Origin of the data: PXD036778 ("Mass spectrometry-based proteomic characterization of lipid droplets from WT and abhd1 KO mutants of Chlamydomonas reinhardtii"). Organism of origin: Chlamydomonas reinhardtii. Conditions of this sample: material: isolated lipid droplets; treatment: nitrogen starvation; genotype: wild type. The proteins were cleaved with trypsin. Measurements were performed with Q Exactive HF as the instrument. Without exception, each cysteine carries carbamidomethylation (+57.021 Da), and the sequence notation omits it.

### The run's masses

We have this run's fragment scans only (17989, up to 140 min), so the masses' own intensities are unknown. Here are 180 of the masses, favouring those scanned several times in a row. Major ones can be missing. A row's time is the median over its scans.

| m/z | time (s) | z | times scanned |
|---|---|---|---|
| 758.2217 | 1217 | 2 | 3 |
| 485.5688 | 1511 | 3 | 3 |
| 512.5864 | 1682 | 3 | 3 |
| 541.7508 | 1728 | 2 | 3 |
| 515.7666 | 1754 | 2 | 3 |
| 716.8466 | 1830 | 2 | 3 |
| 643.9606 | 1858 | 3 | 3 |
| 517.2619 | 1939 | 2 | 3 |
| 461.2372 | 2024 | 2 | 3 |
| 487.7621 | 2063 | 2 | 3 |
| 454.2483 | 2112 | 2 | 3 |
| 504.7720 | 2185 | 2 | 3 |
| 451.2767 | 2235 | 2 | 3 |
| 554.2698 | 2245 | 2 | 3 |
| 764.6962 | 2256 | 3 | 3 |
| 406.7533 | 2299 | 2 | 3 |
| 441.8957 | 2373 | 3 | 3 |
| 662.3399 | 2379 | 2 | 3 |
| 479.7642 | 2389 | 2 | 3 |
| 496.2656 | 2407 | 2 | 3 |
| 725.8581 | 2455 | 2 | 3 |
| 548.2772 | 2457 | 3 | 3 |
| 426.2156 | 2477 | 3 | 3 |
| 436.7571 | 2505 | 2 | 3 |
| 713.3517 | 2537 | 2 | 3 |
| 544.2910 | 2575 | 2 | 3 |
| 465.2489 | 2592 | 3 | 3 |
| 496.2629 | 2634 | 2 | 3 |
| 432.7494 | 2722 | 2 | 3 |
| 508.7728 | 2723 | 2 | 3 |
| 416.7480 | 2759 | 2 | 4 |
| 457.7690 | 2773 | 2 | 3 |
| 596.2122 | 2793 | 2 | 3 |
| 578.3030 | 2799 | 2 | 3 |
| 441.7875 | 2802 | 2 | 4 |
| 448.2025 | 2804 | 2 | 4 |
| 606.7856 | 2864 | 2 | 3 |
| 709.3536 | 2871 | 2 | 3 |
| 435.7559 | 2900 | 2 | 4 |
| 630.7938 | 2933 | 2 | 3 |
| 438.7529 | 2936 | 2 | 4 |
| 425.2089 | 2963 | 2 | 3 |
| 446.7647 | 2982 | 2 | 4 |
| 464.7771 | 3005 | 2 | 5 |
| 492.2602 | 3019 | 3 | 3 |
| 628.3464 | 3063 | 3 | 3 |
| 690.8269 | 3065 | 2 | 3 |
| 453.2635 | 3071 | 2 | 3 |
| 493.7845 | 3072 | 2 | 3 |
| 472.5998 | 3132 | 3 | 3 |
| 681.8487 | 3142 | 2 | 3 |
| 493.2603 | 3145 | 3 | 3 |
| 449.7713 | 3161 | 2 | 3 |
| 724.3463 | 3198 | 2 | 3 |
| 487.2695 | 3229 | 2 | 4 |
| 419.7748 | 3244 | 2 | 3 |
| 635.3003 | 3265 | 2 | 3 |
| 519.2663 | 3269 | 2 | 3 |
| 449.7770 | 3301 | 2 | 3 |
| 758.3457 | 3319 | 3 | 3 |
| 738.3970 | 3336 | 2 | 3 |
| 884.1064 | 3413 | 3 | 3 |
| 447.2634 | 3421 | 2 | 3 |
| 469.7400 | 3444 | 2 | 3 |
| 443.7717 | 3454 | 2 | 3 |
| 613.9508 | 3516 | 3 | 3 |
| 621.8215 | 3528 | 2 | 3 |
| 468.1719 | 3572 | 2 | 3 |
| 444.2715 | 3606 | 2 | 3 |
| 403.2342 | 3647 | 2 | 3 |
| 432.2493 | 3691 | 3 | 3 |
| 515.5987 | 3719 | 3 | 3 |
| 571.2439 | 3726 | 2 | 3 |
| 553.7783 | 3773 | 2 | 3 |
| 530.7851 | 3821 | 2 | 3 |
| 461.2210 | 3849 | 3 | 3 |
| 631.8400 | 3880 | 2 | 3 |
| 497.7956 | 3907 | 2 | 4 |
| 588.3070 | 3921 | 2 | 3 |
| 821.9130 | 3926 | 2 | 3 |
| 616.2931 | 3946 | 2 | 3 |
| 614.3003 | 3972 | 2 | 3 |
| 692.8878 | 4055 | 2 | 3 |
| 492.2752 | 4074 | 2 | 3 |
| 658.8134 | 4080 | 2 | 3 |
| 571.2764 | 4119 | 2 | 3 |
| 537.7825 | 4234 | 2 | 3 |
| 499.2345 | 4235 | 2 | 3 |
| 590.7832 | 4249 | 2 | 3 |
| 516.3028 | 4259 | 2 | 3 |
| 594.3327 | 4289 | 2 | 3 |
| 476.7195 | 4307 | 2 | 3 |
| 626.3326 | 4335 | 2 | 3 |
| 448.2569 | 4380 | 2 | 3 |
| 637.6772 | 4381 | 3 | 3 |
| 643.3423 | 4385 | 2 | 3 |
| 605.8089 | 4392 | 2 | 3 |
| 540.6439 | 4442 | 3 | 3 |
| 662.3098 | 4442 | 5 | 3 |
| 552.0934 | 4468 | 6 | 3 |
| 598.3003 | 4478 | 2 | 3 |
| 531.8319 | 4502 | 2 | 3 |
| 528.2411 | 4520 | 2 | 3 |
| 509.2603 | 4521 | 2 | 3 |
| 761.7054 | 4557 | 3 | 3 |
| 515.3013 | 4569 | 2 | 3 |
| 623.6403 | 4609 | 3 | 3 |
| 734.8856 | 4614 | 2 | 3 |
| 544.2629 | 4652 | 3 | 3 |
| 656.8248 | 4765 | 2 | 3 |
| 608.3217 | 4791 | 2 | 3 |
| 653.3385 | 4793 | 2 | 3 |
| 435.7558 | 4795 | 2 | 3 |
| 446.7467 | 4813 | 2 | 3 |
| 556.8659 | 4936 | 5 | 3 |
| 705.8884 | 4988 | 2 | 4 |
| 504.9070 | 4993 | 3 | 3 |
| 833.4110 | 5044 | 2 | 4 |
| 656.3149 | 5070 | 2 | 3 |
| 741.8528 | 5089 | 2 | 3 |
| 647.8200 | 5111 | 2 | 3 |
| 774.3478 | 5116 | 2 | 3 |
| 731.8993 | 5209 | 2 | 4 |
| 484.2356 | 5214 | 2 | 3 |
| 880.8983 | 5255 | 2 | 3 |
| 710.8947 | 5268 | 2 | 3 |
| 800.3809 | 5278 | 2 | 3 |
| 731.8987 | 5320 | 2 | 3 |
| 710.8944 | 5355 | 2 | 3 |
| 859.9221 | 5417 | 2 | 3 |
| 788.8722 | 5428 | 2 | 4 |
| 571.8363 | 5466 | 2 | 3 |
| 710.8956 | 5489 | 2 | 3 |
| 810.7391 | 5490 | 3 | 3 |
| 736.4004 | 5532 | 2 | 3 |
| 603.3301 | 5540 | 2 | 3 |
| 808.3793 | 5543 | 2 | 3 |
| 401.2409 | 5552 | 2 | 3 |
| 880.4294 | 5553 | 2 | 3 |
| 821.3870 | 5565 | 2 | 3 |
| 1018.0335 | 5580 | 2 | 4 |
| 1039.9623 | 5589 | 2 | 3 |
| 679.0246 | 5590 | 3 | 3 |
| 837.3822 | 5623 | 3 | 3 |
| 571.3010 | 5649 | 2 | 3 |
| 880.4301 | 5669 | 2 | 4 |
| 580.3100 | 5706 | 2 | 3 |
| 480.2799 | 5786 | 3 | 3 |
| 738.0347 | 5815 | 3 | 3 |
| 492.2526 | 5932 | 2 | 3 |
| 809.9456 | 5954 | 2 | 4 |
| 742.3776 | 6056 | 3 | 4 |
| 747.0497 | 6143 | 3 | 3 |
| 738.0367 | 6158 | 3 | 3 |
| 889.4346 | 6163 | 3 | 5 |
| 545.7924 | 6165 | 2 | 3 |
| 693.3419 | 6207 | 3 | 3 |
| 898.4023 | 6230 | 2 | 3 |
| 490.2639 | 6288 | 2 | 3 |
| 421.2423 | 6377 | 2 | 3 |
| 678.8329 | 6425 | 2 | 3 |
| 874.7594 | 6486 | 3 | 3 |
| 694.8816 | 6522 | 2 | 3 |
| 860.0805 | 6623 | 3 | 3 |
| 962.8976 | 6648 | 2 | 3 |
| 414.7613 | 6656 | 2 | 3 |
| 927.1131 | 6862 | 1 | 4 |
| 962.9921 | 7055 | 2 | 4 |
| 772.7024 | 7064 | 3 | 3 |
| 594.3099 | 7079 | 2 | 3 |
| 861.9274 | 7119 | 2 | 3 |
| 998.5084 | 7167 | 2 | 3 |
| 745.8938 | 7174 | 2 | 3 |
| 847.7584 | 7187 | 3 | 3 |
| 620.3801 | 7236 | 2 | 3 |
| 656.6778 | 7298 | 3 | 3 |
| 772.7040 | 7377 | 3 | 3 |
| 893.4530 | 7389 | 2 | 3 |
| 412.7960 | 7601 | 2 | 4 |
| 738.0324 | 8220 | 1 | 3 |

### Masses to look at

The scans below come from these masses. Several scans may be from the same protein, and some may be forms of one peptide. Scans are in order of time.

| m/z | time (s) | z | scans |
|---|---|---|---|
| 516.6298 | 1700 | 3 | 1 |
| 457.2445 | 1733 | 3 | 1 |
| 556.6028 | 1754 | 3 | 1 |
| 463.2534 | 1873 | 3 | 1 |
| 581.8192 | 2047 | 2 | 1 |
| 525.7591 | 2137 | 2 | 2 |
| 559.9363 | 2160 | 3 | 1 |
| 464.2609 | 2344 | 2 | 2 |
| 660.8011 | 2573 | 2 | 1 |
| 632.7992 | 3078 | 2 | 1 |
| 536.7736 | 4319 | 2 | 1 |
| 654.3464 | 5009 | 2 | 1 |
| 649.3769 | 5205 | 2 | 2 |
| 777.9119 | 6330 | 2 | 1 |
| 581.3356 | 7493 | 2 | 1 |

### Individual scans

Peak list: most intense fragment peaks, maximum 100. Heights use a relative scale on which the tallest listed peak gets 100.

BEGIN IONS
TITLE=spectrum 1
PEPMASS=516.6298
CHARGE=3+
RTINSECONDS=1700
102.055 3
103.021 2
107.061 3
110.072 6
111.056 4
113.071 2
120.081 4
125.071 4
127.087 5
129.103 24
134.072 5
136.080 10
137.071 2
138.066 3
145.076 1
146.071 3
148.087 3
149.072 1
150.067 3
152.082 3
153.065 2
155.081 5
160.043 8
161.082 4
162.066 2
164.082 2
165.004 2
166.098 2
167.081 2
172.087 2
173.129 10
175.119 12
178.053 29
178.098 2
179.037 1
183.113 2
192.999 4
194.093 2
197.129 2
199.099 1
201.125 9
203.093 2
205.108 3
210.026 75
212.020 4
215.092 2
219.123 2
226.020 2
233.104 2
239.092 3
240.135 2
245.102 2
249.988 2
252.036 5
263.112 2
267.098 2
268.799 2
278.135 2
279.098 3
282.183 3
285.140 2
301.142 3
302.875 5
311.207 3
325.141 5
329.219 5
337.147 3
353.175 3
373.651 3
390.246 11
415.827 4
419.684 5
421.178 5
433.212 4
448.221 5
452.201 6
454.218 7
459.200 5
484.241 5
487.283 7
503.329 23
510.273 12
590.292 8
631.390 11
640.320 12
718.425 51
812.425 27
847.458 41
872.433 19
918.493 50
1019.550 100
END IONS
Interpreted peaks: 175.119 [y_1]; 390.246 [y_3]; 503.329 [y_4]; 631.390 [y_5]; 718.425 [y_6]; 847.458 [y_7]; 918.493 [y_8]; 1019.550 [y_9]; 510.273 [y_9++]; 329.219 [b_3]; 311.207 [b_3-H2O]; 173.129 [int VT-CO]; 183.113 [int VT-H2O]; 201.125 [int VT]; 102.055 [imm E]
Call: TKVTVTAESQLSKR (0.98)

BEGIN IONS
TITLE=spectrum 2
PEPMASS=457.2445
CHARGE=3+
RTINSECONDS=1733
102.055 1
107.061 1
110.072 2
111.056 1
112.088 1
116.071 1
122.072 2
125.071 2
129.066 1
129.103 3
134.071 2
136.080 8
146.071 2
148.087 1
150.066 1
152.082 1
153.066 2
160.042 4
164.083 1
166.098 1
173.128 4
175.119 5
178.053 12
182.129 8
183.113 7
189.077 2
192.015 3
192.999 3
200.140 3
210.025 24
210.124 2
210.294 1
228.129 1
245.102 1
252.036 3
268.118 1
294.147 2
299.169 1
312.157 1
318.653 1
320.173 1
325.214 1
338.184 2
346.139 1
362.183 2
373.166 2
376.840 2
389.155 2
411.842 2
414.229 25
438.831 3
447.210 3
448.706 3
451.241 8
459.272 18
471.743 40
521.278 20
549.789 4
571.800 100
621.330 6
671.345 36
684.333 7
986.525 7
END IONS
Interpreted peaks: 175.119 [y_1]; 459.272 [y_4]; 671.345 [y_6]; 414.229 [y_7++]; 471.743 [y_8++]; 521.278 [y_9++]; 571.800 [y_10++]; 621.330 [y_11++]; 210.124 [b_2-H2O]; 312.157 [b_3-NH3]; 200.140 [a_2]; 451.241 [precursor-H2O+++]; 112.088 [imm R-NH3]
Call: QVTVDRPDVQGR (0.99)

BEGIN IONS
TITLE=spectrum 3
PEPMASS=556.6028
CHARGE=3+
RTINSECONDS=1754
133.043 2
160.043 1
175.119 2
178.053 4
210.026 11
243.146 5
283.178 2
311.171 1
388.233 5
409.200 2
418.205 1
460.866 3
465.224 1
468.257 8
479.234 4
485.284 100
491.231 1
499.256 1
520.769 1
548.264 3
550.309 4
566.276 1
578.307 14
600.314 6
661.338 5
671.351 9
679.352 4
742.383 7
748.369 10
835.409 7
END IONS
Interpreted peaks: 175.119 [y_1]; 388.233 [y_4]; 485.284 [y_5]; 243.146 [y_5++]; 600.314 [y_6]; 671.351 [y_7]; 742.383 [y_8]; 479.234 [b_5]; 578.307 [b_6]; 679.352 [b_7]; 468.257 [y_5-NH3]; 661.338 [b_7-H2O]; 748.369 [b_8-H2O]; 550.309 [a_6]; 311.171 [int PGGV]; 133.043 [imm C(cam)]
Call: LGNHGVTSCAADPGGVR (0.99)

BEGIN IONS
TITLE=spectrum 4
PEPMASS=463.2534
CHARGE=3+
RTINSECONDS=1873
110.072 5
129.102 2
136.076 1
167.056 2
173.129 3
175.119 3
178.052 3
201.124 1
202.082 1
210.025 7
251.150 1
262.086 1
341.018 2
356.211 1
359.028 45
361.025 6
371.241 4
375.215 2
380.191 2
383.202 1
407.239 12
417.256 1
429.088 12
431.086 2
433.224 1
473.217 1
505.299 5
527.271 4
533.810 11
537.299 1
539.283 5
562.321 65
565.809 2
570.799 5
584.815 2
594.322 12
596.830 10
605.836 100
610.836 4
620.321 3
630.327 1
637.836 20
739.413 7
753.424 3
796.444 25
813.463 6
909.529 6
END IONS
Interpreted peaks: 175.119 [y_1]; 371.241 [y_3]; 813.463 [y_8]; 407.239 [y_8++]; 537.299 [y_10++]; 565.809 [y_11++]; 594.322 [y_12++]; 637.836 [y_13++]; 201.124 [b_2]; 796.444 [y_8-NH3]; 909.529 [y_9-NH3]; 505.299 [y_10-CH4SO++]; 533.810 [y_11-CH4SO++]; 562.321 [y_12-CH4SO++]; 605.836 [y_13-CH4SO++]; 173.129 [a_2]; 202.082 [int SGG]; 262.086 [int GGM(+15.99)]
Call: LSGGM(+15.99)LGGATRPVR (0.99)

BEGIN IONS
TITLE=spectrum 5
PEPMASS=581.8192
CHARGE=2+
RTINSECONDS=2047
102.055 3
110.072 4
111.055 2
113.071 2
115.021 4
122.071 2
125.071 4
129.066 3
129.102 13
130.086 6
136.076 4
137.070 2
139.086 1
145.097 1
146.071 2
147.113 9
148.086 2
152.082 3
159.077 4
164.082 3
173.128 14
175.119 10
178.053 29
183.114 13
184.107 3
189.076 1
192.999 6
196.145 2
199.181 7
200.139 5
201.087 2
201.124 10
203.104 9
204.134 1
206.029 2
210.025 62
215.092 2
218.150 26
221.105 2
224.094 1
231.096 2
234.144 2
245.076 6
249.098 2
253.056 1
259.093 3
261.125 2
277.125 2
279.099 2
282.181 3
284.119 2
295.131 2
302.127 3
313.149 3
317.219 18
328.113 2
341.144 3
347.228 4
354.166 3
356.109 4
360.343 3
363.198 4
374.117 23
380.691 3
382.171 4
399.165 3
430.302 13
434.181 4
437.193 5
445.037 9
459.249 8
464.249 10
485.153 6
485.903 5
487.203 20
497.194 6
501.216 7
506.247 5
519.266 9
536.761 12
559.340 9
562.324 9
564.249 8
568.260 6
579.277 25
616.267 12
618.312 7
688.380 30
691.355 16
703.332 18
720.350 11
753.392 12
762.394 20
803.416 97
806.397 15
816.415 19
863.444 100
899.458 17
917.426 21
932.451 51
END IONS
Interpreted peaks: 147.113 [y_1]; 234.144 [y_2]; 347.228 [y_3]; 562.324 [y_5]; 691.355 [y_6]; 762.394 [y_7]; 863.444 [y_8]; 201.124 [b_2]; 816.415 [b_8]; 129.102 [y_1-H2O]; 130.086 [y_1-NH3]; 183.114 [b_2-H2O]; 282.181 [b_3-H2O]; 173.128 [a_2]; 102.055 [imm E]
Call: VTVTAESQLSK (0.99)

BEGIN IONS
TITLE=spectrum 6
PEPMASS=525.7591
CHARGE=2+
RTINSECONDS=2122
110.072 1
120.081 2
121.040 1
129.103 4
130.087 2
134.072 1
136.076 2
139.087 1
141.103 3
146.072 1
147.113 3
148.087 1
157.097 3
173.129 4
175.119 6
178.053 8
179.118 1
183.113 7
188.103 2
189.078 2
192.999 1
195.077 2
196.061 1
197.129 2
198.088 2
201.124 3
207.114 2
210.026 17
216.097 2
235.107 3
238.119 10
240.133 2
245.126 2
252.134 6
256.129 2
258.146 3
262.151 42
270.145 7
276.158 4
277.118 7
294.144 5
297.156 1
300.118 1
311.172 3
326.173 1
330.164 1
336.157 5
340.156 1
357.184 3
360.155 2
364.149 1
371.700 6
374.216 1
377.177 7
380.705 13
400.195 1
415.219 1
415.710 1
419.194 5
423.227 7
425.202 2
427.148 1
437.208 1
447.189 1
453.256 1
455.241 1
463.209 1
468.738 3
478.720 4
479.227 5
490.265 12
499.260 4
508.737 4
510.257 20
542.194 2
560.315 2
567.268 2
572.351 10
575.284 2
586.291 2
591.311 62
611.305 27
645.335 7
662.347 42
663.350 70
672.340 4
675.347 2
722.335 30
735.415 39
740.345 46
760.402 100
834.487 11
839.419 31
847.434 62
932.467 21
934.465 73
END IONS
Interpreted peaks: 147.113 [y_1]; 276.158 [y_2]; 423.227 [y_3]; 510.257 [y_4]; 611.305 [y_5]; 740.345 [y_6]; 839.419 [y_7]; 468.738 [y_8++]; 311.172 [b_3]; 129.103 [y_1-H2O]; 130.087 [y_1-NH3]; 258.146 [y_2-H2O]; 722.335 [y_6-H2O]; 195.077 [b_2-NH3]; 294.144 [b_3-NH3]; 120.081 [imm F]
Call: NPVETSFEK (0.99)

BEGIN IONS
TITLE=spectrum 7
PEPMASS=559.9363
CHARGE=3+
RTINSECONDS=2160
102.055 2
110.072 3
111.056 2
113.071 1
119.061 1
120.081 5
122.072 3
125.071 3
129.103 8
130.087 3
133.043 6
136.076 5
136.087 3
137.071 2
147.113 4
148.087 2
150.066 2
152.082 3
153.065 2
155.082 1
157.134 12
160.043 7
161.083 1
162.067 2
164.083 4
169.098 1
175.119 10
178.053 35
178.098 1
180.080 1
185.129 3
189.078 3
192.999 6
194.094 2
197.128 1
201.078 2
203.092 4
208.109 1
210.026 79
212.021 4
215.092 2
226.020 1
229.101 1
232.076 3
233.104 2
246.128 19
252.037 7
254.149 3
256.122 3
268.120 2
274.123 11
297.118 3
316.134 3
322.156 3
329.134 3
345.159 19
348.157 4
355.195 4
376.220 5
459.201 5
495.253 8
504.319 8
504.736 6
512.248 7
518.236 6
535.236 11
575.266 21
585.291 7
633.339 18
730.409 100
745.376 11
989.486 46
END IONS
Interpreted peaks: 147.113 [y_1]; 376.220 [y_4]; 504.319 [y_5]; 730.409 [y_7]; 989.486 [y_10]; 495.253 [y_10++]; 575.266 [y_11++]; 185.129 [b_2]; 345.159 [b_3]; 129.103 [y_1-H2O]; 130.087 [y_1-NH3]; 157.134 [a_2]; 102.055 [imm E]; 133.043 [imm C(cam)]
Call: ALCLACGSDPEKGTAK (0.99)

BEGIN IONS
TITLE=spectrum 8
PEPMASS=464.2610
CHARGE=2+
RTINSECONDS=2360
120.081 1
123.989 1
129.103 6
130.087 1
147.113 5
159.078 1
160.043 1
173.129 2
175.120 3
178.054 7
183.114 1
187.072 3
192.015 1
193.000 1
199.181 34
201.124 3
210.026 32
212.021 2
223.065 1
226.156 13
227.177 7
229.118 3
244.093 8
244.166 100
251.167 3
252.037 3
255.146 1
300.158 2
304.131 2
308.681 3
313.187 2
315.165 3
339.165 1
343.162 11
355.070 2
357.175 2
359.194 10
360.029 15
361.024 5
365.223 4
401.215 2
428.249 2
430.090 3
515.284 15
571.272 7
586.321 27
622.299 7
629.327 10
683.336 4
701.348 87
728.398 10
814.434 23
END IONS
Interpreted peaks: 147.113 [y_1]; 244.166 [y_2]; 359.194 [y_3]; 515.284 [y_5]; 586.321 [y_6]; 701.348 [y_7]; 814.434 [y_8]; 227.177 [b_2]; 129.103 [y_1-H2O]; 130.087 [y_1-NH3]; 226.156 [y_2-H2O]; 683.336 [y_7-H2O]; 199.181 [a_2]; 159.078 [int DA-CO]; 187.072 [int DA]; 201.124 [int LD-CO]; 229.118 [int LD]; 244.093 [int DAG]; 300.158 [int LDA]; 343.162 [int DAGV]; 357.175 [int LDAG]
Call: LLDAGVDPK (0.99)

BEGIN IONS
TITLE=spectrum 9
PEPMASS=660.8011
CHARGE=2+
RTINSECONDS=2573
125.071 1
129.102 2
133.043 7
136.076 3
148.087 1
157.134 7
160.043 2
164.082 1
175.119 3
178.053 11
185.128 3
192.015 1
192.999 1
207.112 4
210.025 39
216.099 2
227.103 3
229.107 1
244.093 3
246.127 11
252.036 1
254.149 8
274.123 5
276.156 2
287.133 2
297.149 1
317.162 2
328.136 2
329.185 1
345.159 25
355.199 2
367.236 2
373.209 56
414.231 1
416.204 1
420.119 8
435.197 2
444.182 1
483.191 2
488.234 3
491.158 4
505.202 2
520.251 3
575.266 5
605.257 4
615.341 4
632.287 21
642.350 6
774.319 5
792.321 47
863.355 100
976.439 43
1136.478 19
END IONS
Compared with scan 7, the neutral mass is about 357.20 Da lighter. The peaks in common include scan 7's b_2 and b_3. Shifted by that mass: scan 7's y_7 to 373.209 (y_3 here), y_10 to 632.287 (y_6 here).
Interpreted peaks: 276.156 [y_2]; 373.209 [y_3]; 488.234 [y_4]; 575.266 [y_5]; 632.287 [y_6]; 792.321 [y_7]; 863.355 [y_8]; 976.439 [y_9]; 1136.478 [y_10]; 185.128 [b_2]; 345.159 [b_3]; 129.102 [y_1-H2O]; 355.199 [y_3-H2O]; 157.134 [a_2]; 317.162 [a_3]; 227.103 [int PE]; 246.127 [int LC-CO]; 274.123 [int LC]; 420.119 [int CGSD]; 133.043 [imm C(cam)]
Call: ALCLACGSDPEK (0.99)

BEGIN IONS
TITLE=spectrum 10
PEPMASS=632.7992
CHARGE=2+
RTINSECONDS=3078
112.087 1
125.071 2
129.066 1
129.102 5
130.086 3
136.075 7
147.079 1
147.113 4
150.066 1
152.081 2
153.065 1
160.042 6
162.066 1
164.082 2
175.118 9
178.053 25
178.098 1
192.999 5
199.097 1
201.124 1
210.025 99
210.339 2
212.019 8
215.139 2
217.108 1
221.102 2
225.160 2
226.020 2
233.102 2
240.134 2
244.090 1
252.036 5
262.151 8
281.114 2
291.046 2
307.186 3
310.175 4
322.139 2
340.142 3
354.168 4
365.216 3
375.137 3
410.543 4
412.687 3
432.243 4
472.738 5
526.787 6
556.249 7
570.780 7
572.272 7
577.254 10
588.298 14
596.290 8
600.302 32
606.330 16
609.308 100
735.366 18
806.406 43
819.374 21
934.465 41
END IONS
Interpreted peaks: 175.118 [y_1]; 606.330 [y_5]; 735.366 [y_6]; 806.406 [y_7]; 934.465 [y_9]; 244.090 [b_3]; 112.087 [imm R-NH3]
Call: DGASGAAEFVNAR (0.98)

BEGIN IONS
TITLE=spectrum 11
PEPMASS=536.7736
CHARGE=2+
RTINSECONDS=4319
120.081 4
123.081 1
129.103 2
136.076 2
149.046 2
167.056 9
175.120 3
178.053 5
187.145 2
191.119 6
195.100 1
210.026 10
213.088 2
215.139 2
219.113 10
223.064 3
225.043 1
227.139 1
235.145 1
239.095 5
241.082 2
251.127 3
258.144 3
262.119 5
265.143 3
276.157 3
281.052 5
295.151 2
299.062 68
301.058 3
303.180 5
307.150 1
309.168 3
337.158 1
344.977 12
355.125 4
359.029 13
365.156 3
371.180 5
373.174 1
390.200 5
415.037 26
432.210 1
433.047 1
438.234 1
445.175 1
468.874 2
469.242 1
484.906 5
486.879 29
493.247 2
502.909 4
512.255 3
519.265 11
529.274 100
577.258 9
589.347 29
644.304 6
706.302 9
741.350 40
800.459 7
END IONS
Interpreted peaks: 175.120 [y_1]; 303.180 [y_2]; 529.274 [y_4]; 265.143 [y_4++]; 644.304 [y_5]; 741.350 [y_6]; 371.180 [y_6++]; 219.113 [b_2]; 512.255 [y_4-NH3]; 191.119 [a_2]; 120.081 [imm F]
Call: FALPDPEQR (0.99)

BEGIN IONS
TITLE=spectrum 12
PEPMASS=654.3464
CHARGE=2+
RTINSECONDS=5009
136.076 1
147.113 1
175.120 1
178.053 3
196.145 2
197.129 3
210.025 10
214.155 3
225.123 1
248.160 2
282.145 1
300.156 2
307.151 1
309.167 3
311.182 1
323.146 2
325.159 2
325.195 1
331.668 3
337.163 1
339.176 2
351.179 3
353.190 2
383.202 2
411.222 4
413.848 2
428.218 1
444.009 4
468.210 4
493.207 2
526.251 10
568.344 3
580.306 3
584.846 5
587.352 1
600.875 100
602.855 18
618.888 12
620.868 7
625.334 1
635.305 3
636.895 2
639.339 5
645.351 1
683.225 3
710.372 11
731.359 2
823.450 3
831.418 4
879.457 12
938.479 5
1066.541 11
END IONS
Interpreted peaks: 147.113 [y_1]; 248.160 [y_2]; 411.222 [y_3]; 526.251 [y_4]; 639.339 [y_5]; 710.372 [y_6]; 823.450 [y_7]; 938.479 [y_8]; 1066.541 [y_10]; 225.123 [b_2-NH3]; 282.145 [b_3-NH3]; 468.210 [b_5-NH3]; 580.306 [b_6-H2O]; 879.457 [b_9-H2O]; 214.155 [a_2]; 300.156 [int ADL]; 136.076 [imm Y]
Call: QLGADLAIDYTK (0.99)

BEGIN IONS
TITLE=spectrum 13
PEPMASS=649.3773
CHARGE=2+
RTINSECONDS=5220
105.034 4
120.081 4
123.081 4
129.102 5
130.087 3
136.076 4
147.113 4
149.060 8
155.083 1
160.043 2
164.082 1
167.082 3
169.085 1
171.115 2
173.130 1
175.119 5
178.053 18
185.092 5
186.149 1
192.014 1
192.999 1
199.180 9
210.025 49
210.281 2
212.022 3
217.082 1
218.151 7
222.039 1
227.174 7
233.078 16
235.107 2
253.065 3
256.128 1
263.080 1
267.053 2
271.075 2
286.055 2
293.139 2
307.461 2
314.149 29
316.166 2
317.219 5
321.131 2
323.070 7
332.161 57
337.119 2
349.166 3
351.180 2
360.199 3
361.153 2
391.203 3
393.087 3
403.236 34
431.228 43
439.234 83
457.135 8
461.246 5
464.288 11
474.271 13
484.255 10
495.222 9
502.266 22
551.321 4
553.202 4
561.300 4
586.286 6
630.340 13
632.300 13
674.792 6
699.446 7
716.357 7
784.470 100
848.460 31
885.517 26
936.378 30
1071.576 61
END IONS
Interpreted peaks: 175.119 [y_1]; 360.199 [y_3]; 461.246 [y_4]; 784.470 [y_7]; 885.517 [y_8]; 1071.576 [y_10]; 227.174 [b_2]; 199.180 [a_2]
Call: LLADTPLLTGQR (0.99)

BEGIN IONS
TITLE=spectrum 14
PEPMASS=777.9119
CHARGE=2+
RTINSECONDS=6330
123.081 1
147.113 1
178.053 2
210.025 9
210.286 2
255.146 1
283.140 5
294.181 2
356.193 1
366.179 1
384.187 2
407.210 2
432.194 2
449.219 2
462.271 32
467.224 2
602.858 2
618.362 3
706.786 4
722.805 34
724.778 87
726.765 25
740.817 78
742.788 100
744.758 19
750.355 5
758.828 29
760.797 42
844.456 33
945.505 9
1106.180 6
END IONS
Interpreted peaks: 147.113 [y_1]; 294.181 [y_2]; 462.271 [y_4]; 618.362 [y_6]; 844.456 [y_8]; 945.505 [y_9]
Call: (+42.01)-ALPGQTTPEGVPAFK (0.90)

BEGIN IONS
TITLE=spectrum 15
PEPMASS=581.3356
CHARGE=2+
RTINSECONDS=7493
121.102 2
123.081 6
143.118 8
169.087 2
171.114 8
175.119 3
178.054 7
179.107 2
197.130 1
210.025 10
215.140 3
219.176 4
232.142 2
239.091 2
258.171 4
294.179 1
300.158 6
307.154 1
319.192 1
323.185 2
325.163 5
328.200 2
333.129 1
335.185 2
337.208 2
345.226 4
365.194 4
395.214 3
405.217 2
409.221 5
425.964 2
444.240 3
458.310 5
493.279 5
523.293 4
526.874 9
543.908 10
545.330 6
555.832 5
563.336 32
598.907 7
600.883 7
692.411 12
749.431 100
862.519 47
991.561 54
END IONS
Interpreted peaks: no ion series assigned
Call: none found

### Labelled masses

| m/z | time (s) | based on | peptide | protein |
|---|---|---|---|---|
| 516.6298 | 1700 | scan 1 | TKVTVTAESQLSKR | Large ribosomal subunit protein eL22 (A8JI94) |
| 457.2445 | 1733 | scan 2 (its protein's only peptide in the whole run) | QVTVDRPDVQGR | AAA+ ATPase domain-containing protein (A8IL08) (rests on one peptide) |
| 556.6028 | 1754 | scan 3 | LGNHGVTSCAADPGGVR | Uncharacterized protein (A8ISA5) |
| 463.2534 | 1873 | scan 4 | LSGGM(+15.99)LGGATRPVR | Uncharacterized protein (A8ISA5) |
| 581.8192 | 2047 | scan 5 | VTVTAESQLSK | Large ribosomal subunit protein eL22 (A8JI94) |
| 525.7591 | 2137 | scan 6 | NPVETSFEK | psaA |
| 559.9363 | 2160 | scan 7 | ALCLACGSDPEKGTAK | Uncharacterized protein (A8JDE3) |
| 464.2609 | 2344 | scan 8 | LLDAGVDPK | psaA |
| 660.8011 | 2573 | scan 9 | ALCLACGSDPEK | Uncharacterized protein (A8JDE3) |
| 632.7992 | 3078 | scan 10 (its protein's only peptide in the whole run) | DGASGAAEFVNAR | Glutathione hydrolase (A0A2K3CNS7) (rests on one peptide) |
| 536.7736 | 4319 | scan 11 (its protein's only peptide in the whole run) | FALPDPEQR | NADH-cytochrome b5 reductase (A0A2K3DVA5) (rests on one peptide) |
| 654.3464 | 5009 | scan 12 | QLGADLAIDYTK | Enoyl reductase (ER) domain-containing protein (A0A2K3DQP6) |
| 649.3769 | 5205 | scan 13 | LLADTPLLTGQR | H(+)-transporting two-sector ATPase (A8I164) |
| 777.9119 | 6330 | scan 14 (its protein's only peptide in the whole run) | (+42.01)-ALPGQTTPEGVPAFK | GTP-binding nuclear protein (A8IRX5) (rests on one peptide) |
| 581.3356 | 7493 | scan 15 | unassigned | - |

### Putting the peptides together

- Scans 1 and 5: 2 peptides of Large ribosomal subunit protein eL22 (CHLRE_07g357850v5, A8JI94). These scans cover residues 67-80 of its 127 residues.
- Scans 3 and 4: 2 peptides of Uncharacterized protein (CHLRE_16g685400v5, A8ISA5). These scans cover residues 185-201 and 312-325 of its 355 residues.
- Scans 6 and 8: 2 peptides of Photosystem I P700 chlorophyll a apoprotein A1 (psaA, P12154). These scans cover residues 20-28 and 227-235 of its 751 residues.
- Scans 7 and 9: 2 peptides of Uncharacterized protein (CHLRE_17g713350v5, A8JDE3). These scans cover residues 236-251 of its 553 residues.